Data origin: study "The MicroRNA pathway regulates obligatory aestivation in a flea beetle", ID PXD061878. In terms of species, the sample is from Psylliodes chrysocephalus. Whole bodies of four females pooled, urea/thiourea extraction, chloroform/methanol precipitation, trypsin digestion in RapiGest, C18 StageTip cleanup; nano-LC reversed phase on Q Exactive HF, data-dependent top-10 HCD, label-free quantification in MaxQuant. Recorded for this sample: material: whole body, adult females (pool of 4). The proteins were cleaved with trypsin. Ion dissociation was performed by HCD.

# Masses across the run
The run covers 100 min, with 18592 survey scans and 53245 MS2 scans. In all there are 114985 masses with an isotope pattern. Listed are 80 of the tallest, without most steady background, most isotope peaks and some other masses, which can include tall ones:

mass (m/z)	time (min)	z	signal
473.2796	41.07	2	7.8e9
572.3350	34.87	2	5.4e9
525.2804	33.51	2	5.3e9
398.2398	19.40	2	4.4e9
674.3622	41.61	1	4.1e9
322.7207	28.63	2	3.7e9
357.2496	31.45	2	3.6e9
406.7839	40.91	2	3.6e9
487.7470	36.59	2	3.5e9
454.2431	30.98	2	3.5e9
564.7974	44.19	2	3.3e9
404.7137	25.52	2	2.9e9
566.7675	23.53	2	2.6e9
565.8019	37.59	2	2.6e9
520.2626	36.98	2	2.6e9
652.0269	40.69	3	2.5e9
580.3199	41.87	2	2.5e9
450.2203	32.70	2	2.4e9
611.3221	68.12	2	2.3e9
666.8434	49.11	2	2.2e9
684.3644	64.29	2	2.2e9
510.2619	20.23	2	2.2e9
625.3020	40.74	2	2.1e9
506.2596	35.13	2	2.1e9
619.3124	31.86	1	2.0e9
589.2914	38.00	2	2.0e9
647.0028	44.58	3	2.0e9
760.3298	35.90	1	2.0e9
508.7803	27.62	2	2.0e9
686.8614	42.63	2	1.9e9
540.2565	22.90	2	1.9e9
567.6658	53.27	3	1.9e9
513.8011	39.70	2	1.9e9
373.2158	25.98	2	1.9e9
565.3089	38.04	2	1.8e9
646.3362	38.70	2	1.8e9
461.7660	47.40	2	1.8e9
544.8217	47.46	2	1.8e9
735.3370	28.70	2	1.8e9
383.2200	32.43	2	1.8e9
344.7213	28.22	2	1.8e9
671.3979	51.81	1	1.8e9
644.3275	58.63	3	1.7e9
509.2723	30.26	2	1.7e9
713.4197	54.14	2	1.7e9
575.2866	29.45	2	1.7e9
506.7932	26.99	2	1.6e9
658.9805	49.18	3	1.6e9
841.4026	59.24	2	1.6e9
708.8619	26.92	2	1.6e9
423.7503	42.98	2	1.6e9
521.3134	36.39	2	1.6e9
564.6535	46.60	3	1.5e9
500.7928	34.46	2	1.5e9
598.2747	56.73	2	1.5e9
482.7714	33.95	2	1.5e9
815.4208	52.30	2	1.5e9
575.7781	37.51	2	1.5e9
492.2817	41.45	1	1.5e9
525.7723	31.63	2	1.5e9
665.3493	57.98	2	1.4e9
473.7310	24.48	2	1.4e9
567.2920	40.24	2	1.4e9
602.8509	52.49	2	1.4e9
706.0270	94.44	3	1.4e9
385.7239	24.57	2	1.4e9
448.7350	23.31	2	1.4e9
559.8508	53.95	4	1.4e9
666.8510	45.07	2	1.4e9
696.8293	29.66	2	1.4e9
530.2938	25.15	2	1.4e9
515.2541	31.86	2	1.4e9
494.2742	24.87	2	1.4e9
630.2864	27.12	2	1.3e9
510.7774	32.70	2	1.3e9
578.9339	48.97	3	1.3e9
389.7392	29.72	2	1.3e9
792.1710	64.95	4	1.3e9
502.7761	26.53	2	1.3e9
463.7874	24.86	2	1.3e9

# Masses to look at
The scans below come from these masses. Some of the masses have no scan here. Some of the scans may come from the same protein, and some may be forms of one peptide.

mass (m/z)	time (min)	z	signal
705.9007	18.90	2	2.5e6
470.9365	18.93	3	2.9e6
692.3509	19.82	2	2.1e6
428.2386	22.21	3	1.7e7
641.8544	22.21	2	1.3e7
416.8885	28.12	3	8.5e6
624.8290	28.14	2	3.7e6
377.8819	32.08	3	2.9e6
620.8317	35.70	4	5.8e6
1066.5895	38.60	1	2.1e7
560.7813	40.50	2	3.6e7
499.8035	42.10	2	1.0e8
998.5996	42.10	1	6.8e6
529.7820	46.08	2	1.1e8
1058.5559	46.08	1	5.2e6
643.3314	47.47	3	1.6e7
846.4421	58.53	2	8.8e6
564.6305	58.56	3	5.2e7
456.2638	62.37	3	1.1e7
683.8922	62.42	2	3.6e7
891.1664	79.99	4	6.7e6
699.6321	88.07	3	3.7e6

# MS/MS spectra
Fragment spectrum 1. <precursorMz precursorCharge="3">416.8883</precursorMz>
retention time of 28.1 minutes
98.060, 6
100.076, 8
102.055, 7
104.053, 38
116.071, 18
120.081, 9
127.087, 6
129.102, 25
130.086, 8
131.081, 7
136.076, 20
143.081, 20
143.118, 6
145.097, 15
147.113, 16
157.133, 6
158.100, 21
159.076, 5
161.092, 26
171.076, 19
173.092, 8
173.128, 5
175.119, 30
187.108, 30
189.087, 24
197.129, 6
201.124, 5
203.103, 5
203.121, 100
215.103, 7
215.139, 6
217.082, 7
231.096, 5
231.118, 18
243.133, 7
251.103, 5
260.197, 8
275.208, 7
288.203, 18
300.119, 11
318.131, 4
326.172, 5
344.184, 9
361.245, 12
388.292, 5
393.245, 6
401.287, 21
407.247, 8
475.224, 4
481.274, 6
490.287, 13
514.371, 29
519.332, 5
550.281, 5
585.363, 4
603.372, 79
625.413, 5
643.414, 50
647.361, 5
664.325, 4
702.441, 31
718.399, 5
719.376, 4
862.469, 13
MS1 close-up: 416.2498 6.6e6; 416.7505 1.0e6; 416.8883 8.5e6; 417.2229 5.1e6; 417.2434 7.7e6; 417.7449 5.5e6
Assignments:
  147.113 y1
  275.208 y2
  388.292 y3
  519.332 y4
  862.469 y7
  481.274 y8²⁺
  173.092 b2
  129.102 y1-H2O
  130.086 y1-NH3
  145.097 a2
  104.053 M immonium
Suggested sequence: ATDVDDLMLKK
Match probability: 90%
Likely also present: MVIETLK/2 at m/z 417.24, with b2 231.118, y2 260.197, y3 361.245, y4 490.287, y5 603.372, y6 702.441

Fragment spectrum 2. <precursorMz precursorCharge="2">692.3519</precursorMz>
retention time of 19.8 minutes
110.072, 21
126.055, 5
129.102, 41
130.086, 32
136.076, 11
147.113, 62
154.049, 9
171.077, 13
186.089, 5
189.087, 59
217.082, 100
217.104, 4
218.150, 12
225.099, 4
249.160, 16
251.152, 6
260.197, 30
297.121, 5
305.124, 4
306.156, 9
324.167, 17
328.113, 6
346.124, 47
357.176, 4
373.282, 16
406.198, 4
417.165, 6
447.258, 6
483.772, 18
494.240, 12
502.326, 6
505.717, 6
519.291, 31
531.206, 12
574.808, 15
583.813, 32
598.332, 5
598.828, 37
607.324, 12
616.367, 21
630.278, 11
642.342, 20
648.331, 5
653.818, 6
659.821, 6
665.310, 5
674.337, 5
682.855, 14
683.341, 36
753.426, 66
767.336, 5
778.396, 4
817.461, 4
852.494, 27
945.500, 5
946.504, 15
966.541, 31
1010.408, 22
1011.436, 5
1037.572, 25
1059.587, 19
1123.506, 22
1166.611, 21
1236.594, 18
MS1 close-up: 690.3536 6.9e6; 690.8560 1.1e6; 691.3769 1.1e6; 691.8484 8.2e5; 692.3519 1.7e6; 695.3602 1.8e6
Assignments:
  147.113 y1
  260.197 y2
  373.282 y3
  502.326 y4
  616.367 y5
  753.426 y6
  852.494 y7
  966.541 y8
  483.772 y8²⁺
  1037.572 y9
  519.291 y9²⁺
  1166.611 y10
  583.813 y10²⁺
  648.331 y11²⁺
  217.082 b2
  346.124 b3
  417.165 b4
  531.206 b5
  630.278 b6
  767.336 b7
  1010.408 b9
  505.717 b9²⁺
  1123.506 b10
  1236.594 b11
  129.102 y1-H2O
  130.086 y1-NH3
  574.808 y10-H2O²⁺
  328.113 b3-H2O
  189.087 a2
  682.855 precursor-H2O²⁺
  683.341 precursor-NH3²⁺
  186.089 int AN
  357.176 int NEL
  494.240 int HNEL
  110.072 H immonium
Suggested sequence: SEEANVHNELLK picked at isotope +1
Match probability: 99%

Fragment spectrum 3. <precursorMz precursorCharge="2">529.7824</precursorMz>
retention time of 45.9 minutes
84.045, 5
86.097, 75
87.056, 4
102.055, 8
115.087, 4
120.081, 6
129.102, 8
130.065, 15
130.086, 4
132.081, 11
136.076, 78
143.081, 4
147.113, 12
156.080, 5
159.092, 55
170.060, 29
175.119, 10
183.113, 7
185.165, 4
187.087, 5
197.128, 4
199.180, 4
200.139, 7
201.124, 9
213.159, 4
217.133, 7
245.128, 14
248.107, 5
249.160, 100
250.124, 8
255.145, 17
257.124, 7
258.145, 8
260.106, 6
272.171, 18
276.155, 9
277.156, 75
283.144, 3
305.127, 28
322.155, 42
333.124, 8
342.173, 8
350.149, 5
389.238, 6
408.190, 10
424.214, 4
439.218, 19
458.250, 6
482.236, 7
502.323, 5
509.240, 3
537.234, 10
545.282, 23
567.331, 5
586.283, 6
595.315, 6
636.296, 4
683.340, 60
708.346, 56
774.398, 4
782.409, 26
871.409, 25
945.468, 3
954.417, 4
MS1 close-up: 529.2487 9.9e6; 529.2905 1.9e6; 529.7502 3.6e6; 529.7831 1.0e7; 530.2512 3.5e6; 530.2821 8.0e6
Assignments:
  147.113 y1
  276.155 y2
  439.218 y3
  586.283 y4
  683.340 y5
  342.173 y5²⁺
  782.409 y6
  945.468 y7
  277.156 b2
  129.102 y1-H2O
  130.086 y1-NH3
  258.145 y2-H2O
  249.160 a2
  197.128 int VP
  217.133 int PF-CO
  245.128 int PF
  408.190 int PFY
  537.234 int PFYE
  84.045 E-H2O immonium
  86.097 L/I immonium
  102.055 E immonium
  120.081 F immonium
  136.076 Y immonium
Suggested sequence: LYVPFYEK
Match probability: 99%
Likely also present: WYYSWPR/2 at m/z 529.25, with y1 175.119, y2 272.171, b2 350.149, y3 458.250, y4 545.282, y5 708.346, y6 871.409

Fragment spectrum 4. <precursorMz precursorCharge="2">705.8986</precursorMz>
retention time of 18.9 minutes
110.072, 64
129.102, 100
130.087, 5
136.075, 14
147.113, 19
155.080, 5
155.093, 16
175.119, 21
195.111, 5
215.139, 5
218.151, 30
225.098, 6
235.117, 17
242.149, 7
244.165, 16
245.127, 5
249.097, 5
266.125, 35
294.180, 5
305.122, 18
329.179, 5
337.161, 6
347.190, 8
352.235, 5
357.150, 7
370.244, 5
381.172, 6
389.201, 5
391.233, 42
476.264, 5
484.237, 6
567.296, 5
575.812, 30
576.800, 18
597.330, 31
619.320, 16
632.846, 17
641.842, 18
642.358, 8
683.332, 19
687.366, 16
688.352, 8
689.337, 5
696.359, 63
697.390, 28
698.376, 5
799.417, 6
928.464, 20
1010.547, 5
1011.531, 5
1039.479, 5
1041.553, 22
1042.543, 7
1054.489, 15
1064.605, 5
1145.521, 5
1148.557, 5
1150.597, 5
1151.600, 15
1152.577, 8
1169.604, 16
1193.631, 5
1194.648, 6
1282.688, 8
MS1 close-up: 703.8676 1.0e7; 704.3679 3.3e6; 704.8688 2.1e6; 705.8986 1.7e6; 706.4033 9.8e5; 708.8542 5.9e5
Assignments:
  147.113 y1
  218.151 y2
  347.190 y3
  597.330 y5
  698.376 y6
  799.417 y7
  928.464 y8
  1041.553 y9
  1169.604 y10
  1282.688 y11
  641.842 y11²⁺
  370.244 b3
  476.264 b8²⁺
  1064.605 b9
  1193.631 b10
  632.846 b11²⁺
  129.102 y1-H2O
  130.087 y1-NH3
  329.179 y3-H2O
  1151.600 y10-H2O
  1152.577 y10-NH3
  576.800 y10-NH3²⁺
  352.235 b3-H2O
  697.390 precursor-NH3²⁺
  110.072 H immonium
Suggested sequence: KIQLETTHIEAK
Match probability: 99%

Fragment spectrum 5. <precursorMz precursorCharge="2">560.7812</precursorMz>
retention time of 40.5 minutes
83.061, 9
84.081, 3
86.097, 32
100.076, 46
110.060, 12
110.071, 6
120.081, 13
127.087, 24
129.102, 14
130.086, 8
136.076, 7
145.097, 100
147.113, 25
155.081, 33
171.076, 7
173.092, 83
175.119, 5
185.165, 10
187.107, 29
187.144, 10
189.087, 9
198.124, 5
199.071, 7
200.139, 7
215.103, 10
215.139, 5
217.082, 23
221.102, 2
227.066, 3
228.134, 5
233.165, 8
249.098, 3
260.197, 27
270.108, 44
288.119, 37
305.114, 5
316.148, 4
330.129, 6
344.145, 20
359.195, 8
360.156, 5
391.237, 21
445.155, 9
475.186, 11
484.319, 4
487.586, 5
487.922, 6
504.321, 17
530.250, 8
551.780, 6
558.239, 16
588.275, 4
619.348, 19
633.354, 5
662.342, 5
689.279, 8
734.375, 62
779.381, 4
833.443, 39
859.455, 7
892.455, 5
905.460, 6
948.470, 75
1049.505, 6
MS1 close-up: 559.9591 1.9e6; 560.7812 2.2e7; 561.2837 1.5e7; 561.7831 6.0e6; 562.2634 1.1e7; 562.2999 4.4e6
Relative to scan 1, this peptide measures about 128.10 Da lighter. Shared peaks include that scan's b2 and y1. Moved by the same mass: that scan's y3 to 260.197 (y2 here), y4 to 391.237 (y3 here), y7 to 734.375 (y6 here).
Assignments:
  147.113 y1
  260.197 y2
  391.237 y3
  504.321 y4
  619.348 y5
  734.375 y6
  833.443 y7
  948.470 y8
  173.092 b2
  288.119 b3
  129.102 y1-H2O
  130.086 y1-NH3
  155.081 b2-H2O
  270.108 b3-H2O
  145.097 a2
  551.780 precursor-H2O²⁺
  187.107 int DV-CO
  189.087 int TD-CO
  199.071 int TD-H2O
  215.103 int DV
  217.082 int TD
  316.148 int TDV
  330.129 int DVD
  344.145 int DDL
  360.156 int DLM
  445.155 int DVDD
  475.186 int DDLM
  84.081 K-NH3 immonium
  86.097 L/I immonium
Suggested sequence: ATDVDDLMLK
Match probability: 99%

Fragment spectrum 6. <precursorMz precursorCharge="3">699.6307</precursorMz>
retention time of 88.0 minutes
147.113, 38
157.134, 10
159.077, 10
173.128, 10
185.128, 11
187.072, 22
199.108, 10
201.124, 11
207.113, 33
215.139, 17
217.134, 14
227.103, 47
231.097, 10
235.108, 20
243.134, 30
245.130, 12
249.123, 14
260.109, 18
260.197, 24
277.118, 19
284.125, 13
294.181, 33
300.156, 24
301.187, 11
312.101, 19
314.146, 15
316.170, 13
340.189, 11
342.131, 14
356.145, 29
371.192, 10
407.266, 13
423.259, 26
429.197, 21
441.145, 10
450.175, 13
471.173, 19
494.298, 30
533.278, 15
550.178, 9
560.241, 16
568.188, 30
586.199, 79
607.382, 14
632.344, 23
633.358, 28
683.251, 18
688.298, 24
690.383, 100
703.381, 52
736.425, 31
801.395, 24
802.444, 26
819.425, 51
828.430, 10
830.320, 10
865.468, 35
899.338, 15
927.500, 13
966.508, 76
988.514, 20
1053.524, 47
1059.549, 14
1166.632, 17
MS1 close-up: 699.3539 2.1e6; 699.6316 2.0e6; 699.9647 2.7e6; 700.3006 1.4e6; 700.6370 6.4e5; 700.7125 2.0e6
Assignments:
  147.113 y1
  294.181 y2
  407.266 y3
  633.358 y5
  690.383 y6
  819.425 y7
  1053.524 y9
  312.101 b3
  441.145 b4
  284.125 int EGP
  340.189 int PEI
  356.145 int PEE
  471.173 int PEED
  586.199 int PEEDD
  683.251 int PEEDDP
Suggested sequence: C[Pyro-carbamidomethyl]APEEDDPFSFEGPEIFK
Match probability: 70%

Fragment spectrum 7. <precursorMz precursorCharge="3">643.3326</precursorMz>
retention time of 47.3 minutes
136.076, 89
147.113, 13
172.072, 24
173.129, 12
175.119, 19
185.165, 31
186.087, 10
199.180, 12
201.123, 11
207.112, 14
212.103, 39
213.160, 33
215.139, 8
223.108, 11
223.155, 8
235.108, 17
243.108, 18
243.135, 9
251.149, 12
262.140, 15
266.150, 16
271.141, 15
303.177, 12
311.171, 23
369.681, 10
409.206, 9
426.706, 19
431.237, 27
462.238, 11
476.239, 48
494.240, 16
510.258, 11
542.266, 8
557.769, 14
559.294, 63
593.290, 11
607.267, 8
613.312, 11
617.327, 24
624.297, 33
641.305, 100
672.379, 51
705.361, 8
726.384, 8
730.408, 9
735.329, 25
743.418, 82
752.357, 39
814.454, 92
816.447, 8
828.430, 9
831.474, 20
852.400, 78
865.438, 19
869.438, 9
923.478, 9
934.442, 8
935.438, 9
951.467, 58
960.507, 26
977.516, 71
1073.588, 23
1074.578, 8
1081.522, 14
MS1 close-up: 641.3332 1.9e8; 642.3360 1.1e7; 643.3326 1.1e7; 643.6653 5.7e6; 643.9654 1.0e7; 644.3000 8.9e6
Assignments:
  175.119 y1
  303.177 y2
  431.237 y3
  559.294 y4
  672.379 y5
  743.418 y6
  814.454 y7
  977.516 y8
  251.149 b2
  494.240 b4
  641.305 b5
  369.681 b6²⁺
  852.400 b7
  426.706 b7²⁺
  951.467 b8
  476.239 b8²⁺
  557.769 b9²⁺
  593.290 b10²⁺
  542.266 y4-NH3
  726.384 y6-NH3
  934.442 b8-NH3
  223.155 a2
  613.312 a5
  923.478 a8
  207.112 int YA-CO
  212.103 int PN
  215.139 int IE-CO
  235.108 int YA
  243.135 int IE
  311.171 int PNV
  136.076 Y immonium
  935.438 b8-NH3 M+1
Suggested sequence: HIENFPNVYAALQQQR
Match probability: 99%

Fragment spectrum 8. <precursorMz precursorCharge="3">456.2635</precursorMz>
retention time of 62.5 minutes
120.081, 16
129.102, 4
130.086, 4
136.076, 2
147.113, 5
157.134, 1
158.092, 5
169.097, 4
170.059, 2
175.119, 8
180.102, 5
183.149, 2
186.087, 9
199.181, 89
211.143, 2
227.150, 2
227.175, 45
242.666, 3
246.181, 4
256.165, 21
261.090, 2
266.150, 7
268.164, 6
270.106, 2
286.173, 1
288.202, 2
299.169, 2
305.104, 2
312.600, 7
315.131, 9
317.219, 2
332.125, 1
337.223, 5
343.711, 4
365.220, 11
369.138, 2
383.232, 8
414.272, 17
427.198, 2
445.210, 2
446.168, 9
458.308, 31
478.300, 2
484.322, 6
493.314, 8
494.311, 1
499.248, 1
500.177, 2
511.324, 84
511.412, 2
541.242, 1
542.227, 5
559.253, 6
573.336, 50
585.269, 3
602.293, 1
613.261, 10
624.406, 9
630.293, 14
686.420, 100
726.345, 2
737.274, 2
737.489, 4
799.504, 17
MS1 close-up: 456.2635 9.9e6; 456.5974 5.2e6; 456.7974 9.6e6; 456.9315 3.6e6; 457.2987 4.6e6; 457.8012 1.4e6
Assignments:
  147.113 y1
  246.181 y2
  317.219 y3
  414.272 y4
  511.324 y5
  256.165 y5²⁺
  624.406 y6
  737.489 y7
  186.087 b2
  315.131 b3
  446.168 b4
  559.253 b5
  630.293 b6
  129.102 y1-H2O
  130.086 y1-NH3
  541.242 b5-H2O
  542.227 b5-NH3
  613.261 b6-NH3
  726.345 b7-NH3
  158.092 a2
  602.293 a6
  266.150 int PPA
  268.164 int PAV
  332.125 int AEM
  365.220 int PPAV
  445.210 int AEML
Suggested sequence: NAEMLALLPPAVK
Match probability: 99%

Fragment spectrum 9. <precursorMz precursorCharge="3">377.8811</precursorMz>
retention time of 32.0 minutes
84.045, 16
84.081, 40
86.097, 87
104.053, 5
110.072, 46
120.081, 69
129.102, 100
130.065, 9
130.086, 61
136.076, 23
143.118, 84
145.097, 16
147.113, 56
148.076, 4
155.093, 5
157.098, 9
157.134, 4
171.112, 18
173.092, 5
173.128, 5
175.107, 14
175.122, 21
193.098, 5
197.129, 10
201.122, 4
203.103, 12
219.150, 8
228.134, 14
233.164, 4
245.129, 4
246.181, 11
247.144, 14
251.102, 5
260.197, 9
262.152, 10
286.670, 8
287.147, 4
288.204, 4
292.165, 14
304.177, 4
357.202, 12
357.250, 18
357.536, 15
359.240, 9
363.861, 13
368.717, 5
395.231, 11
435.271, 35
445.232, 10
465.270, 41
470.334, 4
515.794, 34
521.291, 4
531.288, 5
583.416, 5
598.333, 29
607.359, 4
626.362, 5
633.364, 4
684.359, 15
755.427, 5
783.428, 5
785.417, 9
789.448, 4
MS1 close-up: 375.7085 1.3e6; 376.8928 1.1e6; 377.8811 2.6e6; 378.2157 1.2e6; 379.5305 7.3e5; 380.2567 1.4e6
Assignments:
  147.113 y1
  246.181 y2
  626.362 y5
  465.270 y7²⁺
  515.794 y8²⁺
  203.103 b2
  129.102 y1-H2O
  130.086 y1-NH3
  245.129 b4-NH3²⁺
  175.107 a2
  84.081 K-NH3 immonium
  120.081 F immonium
Suggested sequence: TTFRPPWVK
Match probability: 80%

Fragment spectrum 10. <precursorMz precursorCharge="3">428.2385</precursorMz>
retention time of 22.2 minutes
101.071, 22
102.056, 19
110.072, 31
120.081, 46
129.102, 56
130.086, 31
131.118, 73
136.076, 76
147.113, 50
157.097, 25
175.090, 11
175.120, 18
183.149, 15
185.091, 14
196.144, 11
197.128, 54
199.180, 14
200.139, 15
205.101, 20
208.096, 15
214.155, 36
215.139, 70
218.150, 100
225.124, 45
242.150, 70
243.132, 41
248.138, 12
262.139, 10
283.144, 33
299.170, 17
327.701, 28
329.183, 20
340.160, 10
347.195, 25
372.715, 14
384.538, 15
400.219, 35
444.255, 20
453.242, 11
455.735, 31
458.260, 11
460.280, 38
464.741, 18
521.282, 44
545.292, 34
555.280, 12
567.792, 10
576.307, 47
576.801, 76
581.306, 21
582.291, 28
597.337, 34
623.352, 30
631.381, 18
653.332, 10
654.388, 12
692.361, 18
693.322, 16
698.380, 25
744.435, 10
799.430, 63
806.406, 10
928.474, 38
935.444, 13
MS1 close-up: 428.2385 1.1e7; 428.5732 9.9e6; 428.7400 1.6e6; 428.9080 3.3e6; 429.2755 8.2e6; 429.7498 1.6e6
Against scan 4, this peptide measures about 128.09 Da lighter. Recurring here: that scan's y1, y2, y3, y5, y6, y7 and y8. Shifted by that mass: that scan's b3 to 242.150 (b2 here).
Assignments:
  147.113 y1
  218.150 y2
  347.195 y3
  460.280 y4
  597.337 y5
  299.170 y5²⁺
  698.380 y6
  799.430 y7
  400.219 y7²⁺
  928.474 y8
  464.741 y8²⁺
  521.282 y9²⁺
  242.150 b2
  129.102 y1-H2O
  130.086 y1-NH3
  200.139 y2-H2O
  329.183 y3-H2O
  455.735 y8-H2O²⁺
  576.307 y10-H2O²⁺
  576.801 y10-NH3²⁺
  225.124 b2-NH3
  806.406 b7-NH3
  214.155 a2
  215.139 int LE-CO
  243.132 int LE
  340.160 int TTH
  453.242 int TTHI
  101.071 Q immonium
  102.056 E immonium
  110.072 H immonium
Suggested sequence: IQLETTHIEAK
Match probability: 99%

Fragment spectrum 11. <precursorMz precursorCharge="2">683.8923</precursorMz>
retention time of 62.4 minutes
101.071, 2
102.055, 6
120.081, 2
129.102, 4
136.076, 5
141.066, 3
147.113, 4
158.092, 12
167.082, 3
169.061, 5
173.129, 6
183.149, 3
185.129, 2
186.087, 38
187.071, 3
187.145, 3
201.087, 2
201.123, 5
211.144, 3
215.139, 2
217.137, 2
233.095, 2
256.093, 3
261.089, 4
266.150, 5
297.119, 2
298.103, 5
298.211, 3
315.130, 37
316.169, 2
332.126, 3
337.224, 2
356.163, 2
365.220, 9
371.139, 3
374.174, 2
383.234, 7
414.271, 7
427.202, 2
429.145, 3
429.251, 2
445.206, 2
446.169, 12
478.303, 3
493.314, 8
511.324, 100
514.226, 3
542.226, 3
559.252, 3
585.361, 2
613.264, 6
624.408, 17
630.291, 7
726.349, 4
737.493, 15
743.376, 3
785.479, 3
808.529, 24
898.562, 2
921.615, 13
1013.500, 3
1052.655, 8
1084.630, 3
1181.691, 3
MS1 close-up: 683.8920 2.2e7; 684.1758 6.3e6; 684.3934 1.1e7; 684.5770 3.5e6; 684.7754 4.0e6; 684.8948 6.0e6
Same neutral mass as scan 8, at another charge and at about the same time. Recurring here: scan 8's b4, b5, b6, y1, y4, y5, y6 and y7.
Assignments:
  147.113 y1
  414.271 y4
  511.324 y5
  624.408 y6
  737.493 y7
  808.529 y8
  921.615 y9
  1052.655 y10
  1181.691 y11
  186.087 b2
  315.130 b3
  446.169 b4
  559.252 b5
  630.291 b6
  743.376 b7
  129.102 y1-H2O
  169.061 b2-NH3
  297.119 b3-H2O
  298.103 b3-NH3
  429.145 b4-NH3
  542.226 b5-NH3
  613.264 b6-NH3
  726.349 b7-NH3
  158.092 a2
  183.149 int LP-CO
  185.129 int LA
  201.087 int AE
  211.144 int LP
  233.095 int EM-CO
  261.089 int EM
  266.150 int PPA
  298.211 int LAL
  316.169 int MLA
  332.126 int AEM
  356.163 int EML-H2O
  365.220 int PPAV
  374.174 int EML
  429.251 int MLAL
  102.055 E immonium
Suggested sequence: NAEMLALLPPAVK
Match probability: 99%

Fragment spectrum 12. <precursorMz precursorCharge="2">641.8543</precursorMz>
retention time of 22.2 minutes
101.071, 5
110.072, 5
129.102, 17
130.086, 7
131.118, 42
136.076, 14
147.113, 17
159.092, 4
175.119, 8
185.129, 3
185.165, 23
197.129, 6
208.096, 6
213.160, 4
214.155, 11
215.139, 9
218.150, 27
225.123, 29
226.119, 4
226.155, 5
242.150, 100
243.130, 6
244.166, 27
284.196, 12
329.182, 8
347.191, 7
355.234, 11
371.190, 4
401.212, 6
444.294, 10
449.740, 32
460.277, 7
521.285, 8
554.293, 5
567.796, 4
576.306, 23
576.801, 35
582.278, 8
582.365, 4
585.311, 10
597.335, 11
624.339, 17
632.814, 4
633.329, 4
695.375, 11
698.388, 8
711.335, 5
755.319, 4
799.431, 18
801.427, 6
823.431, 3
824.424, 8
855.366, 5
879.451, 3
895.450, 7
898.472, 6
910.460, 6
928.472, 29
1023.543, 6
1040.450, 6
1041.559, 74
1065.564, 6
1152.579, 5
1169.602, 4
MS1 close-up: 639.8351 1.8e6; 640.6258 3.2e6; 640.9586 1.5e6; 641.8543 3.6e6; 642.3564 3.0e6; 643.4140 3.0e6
Same neutral mass as scan 10, in a different charge state and at about the same time. Shared peaks include that scan's y2, y3, y4, y5, y6, y7, y8 and y9²⁺.
Assignments:
  147.113 y1
  218.150 y2
  347.191 y3
  460.277 y4
  597.335 y5
  698.388 y6
  799.431 y7
  928.472 y8
  1041.559 y9
  521.285 y9²⁺
  585.311 y10²⁺
  242.150 b2
  355.234 b3
  823.431 b7
  1065.564 b9
  129.102 y1-H2O
  130.086 y1-NH3
  329.182 y3-H2O
  910.460 y8-H2O
  1023.543 y9-H2O
  1152.579 y10-NH3
  576.306 y10-H2O²⁺
  576.801 y10-NH3²⁺
  225.123 b2-NH3
  214.155 a2
  371.190 int QLE
  101.071 Q immonium
  110.072 H immonium
Suggested sequence: IQLETTHIEAK
Match probability: 99%

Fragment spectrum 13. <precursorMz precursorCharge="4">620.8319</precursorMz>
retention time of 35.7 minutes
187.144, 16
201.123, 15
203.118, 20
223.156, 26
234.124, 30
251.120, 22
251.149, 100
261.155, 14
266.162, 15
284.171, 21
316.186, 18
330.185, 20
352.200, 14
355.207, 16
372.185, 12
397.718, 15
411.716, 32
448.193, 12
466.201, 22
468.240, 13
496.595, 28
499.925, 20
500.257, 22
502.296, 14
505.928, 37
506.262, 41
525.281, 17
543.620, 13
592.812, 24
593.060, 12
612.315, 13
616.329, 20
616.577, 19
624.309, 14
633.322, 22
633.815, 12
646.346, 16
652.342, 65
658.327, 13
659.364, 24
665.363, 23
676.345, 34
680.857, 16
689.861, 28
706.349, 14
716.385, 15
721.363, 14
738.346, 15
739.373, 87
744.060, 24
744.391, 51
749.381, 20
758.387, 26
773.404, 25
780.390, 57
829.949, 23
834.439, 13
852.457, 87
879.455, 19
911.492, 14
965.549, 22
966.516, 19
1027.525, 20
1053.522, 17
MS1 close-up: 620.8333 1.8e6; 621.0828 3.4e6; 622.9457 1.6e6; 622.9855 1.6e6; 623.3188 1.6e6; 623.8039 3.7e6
Assignments:
  284.171 y2
  355.207 y3
  652.342 y6
  739.373 y7
  852.457 y8
  965.549 y9
  716.385 y13²⁺
  773.404 y14²⁺
  829.949 y15²⁺
  911.492 y16²⁺
  744.060 y20³⁺
  251.149 b2
  352.200 b3
  659.364 b6
  330.185 b6²⁺
  411.716 b7²⁺
  525.281 b9²⁺
  646.346 b11²⁺
  689.861 b12²⁺
  758.387 b13²⁺
  505.928 b13³⁺
  543.620 b14³⁺
  266.162 y2-H2O
  721.363 y7-H2O
  834.439 y8-H2O
  680.857 b12-H2O²⁺
  749.381 b13-H2O²⁺
  223.156 a2
  616.329 precursor-H2O⁴⁺
  616.577 precursor-NH3⁴⁺
  201.123 int IS
  506.262 b13³⁺ M+1
  744.391 y20³⁺ M+1
Suggested sequence: LHTLGHYLNLESHIISPAEAHK
Match probability: 99%

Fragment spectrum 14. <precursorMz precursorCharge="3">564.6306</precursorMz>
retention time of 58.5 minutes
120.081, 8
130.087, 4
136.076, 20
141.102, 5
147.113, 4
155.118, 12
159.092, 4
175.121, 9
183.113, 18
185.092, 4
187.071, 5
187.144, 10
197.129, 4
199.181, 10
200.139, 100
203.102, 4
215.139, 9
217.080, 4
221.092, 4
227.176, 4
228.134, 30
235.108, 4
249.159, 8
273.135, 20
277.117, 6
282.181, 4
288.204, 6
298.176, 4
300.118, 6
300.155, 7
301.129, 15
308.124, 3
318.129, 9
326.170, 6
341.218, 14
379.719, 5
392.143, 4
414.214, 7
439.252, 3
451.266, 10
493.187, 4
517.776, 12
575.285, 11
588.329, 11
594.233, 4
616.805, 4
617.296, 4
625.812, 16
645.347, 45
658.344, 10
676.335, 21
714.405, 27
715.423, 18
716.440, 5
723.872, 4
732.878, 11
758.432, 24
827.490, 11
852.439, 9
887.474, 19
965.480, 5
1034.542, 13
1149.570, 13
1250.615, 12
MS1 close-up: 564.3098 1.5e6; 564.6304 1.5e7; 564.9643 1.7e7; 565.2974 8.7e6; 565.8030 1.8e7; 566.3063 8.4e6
Assignments:
  175.121 y1
  288.204 y2
  451.266 y3
  588.329 y4
  645.347 y5
  758.432 y6
  379.719 y6²⁺
  887.474 y7
  1034.542 y8
  517.776 y8²⁺
  1149.570 y9
  575.285 y9²⁺
  1250.615 y10
  625.812 y10²⁺
  676.335 y11²⁺
  732.878 y12²⁺
  228.134 b2
  341.218 b3
  658.344 b6
  616.805 y10-H2O²⁺
  617.296 y10-NH3²⁺
  723.872 y12-H2O²⁺
  200.139 a2
  185.092 int TT-H2O
  187.144 int LT-CO
  197.129 int LT-H2O
  199.181 int LL-CO
  203.102 int TT
  215.139 int LT
  217.080 int TD
  227.176 int LL
  273.135 int HY-CO
  277.117 int FE
  300.118 int TTD-H2O
  300.155 int EIG
  301.129 int HY
  318.129 int TTD
  392.143 int DFE
  414.214 int HYI
  120.081 F immonium
  136.076 Y immonium
Suggested sequence: NLLTTDFEIGHYIR
Match probability: 99%

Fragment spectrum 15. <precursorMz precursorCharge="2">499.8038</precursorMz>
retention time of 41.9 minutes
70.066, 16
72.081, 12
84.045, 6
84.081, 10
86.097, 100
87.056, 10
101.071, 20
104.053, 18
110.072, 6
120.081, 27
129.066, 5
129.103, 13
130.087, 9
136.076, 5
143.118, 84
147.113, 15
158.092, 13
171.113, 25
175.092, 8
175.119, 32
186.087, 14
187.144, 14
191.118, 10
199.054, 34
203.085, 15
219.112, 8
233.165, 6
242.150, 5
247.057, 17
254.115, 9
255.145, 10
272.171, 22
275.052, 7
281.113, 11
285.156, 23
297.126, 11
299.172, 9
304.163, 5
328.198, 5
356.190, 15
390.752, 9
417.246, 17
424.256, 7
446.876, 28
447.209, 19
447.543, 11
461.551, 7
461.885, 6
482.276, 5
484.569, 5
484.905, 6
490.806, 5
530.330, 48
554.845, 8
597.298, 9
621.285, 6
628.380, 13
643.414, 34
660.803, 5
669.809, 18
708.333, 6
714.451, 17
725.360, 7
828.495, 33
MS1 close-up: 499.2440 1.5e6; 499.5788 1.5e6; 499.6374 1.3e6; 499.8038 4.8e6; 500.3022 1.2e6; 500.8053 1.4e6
Assignments:
  175.119 y1
  304.163 y2
  417.246 y3
  530.330 y4
  643.414 y5
  714.451 y6
  828.495 y7
  171.113 b2
  285.156 b3
  356.190 b4
  158.092 y1-NH3
  143.118 a2
  328.198 a4
  186.087 int NA
  299.172 int INA
  84.045 E-H2O immonium
  86.097 L/I immonium
  87.056 N immonium
Suggested sequence: GINAILLER
Match probability: 99%

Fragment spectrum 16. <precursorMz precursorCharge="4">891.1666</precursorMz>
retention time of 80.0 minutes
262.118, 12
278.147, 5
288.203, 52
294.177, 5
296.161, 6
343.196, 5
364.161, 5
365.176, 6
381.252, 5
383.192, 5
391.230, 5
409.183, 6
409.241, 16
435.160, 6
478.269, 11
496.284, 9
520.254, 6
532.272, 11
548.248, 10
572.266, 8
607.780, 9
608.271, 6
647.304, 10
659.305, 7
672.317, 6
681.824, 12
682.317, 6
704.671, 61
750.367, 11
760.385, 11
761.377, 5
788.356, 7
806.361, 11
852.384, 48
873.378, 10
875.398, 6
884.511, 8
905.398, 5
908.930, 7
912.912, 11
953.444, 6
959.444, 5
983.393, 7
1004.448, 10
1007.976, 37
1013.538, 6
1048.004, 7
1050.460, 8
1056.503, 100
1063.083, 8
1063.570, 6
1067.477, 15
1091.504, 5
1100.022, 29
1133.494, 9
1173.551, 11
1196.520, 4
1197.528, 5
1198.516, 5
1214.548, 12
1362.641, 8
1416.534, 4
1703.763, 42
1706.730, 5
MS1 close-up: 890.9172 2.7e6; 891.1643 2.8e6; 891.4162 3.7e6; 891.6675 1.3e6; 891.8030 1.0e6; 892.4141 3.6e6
Assignments:
  288.203 y2
  532.272 y4
  647.304 y5
  760.385 y6
  875.398 y7
  1004.448 y8
  1133.494 y9
  1362.641 y11
  681.824 y11²⁺
  1703.763 y14
  852.384 y14²⁺
  908.930 y15²⁺
  959.444 y16²⁺
  1007.976 y17²⁺
  672.317 y17³⁺
  1056.503 y18²⁺
  704.671 y18³⁺
  1100.022 y19²⁺
  1173.551 y20²⁺
  343.196 b3
  572.266 b5
  659.305 b6
  806.361 b7
  953.444 b8
  1067.477 b9
  1214.548 b10
  1048.004 y18-NH3²⁺
  1091.504 y19-NH3²⁺
  788.356 b7-H2O
  1050.460 b9-NH3
  1197.528 b10-NH3
  262.118 int FN
  296.161 int PPT
  383.192 int SPPT
Suggested sequence: TIQNDSFFNFFSPPTIPEDTKEEDLDEDLR picked at isotope +2
Match probability: 99%

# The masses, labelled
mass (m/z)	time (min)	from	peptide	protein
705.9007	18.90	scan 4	KIQLETTHIEAK	Nucleosome assembly protein 1-like 1 (A0A9P0G8K8)
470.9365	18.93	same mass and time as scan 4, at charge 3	KIQLETTHIEAK	Nucleosome assembly protein 1-like 1 (A0A9P0G8K8)
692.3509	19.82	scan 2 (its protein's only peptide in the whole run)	SEEANVHNELLK picked at isotope +1	WH2 domain-containing protein (A0A9P0G4A8) (rests on one peptide)
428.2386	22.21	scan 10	IQLETTHIEAK	Nucleosome assembly protein 1-like 1 (A0A9P0G8K8)
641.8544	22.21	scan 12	IQLETTHIEAK	Nucleosome assembly protein 1-like 1 (A0A9P0G8K8)
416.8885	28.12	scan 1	ATDVDDLMLKK	Sarcosine dehydrogenase (A0A9P0GBV2)
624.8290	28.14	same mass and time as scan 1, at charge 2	ATDVDDLMLKK	Sarcosine dehydrogenase (A0A9P0GBV2)
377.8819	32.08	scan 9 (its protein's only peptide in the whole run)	TTFRPPWVK (uncertain)	WH2 domain-containing protein (A0A9P0G4A8), if the peptide is right (rests on one peptide)
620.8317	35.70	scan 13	LHTLGHYLNLESHIISPAEAHK	Sarcosine dehydrogenase (A0A9P0GBV2)
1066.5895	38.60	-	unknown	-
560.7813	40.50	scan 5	ATDVDDLMLK	Sarcosine dehydrogenase (A0A9P0GBV2)
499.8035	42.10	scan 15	GINAILLER	Sarcosine dehydrogenase (A0A9P0GBV2)
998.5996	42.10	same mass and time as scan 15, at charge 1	GINAILLER	Sarcosine dehydrogenase (A0A9P0GBV2)
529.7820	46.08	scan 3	LYVPFYEK	Nucleosome assembly protein 1-like 1 (A0A9P0G8K8)
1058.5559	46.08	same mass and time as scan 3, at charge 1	LYVPFYEK	Nucleosome assembly protein 1-like 1 (A0A9P0G8K8)
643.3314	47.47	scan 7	HIENFPNVYAALQQQR	Nucleosome assembly protein 1-like 1 (A0A9P0G8K8)
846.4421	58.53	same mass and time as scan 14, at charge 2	NLLTTDFEIGHYIR	Nucleosome assembly protein 1-like 1 (A0A9P0G8K8)
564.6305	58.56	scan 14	NLLTTDFEIGHYIR	Nucleosome assembly protein 1-like 1 (A0A9P0G8K8)
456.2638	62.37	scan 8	NAEMLALLPPAVK	Nucleosome assembly protein 1-like 1 (A0A9P0G8K8)
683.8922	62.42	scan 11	NAEMLALLPPAVK	Nucleosome assembly protein 1-like 1 (A0A9P0G8K8)
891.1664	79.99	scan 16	TIQNDSFFNFFSPPTIPEDTKEEDLDEDLR picked at isotope +2	Nucleosome assembly protein 1-like 1 (A0A9P0G8K8)
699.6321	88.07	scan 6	C[Pyro-carbamidomethyl]APEEDDPFSFEGPEIFK (uncertain)	Nucleosome assembly protein 1-like 1 (A0A9P0G8K8), if the peptide is right

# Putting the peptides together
- Scans 1, 5, 13 and 15: 4 peptides of Sarcosine dehydrogenase (PSYICH_LOCUS4877, A0A9P0GBV2). These scans cover residues 59-67, 87-97 and 136-157 of its 894 residues.
- Scans 3, 4, 7, 8, 10, 11, 12, 14 and 16: 7 peptides of Nucleosome assembly protein 1-like 1 (PSYICH_LOCUS3152, A0A9P0G8K8). These scans cover residues 30-58, 66-77, 92-99 and 271-314 of its 372 residues. Scan 6 may belong here too.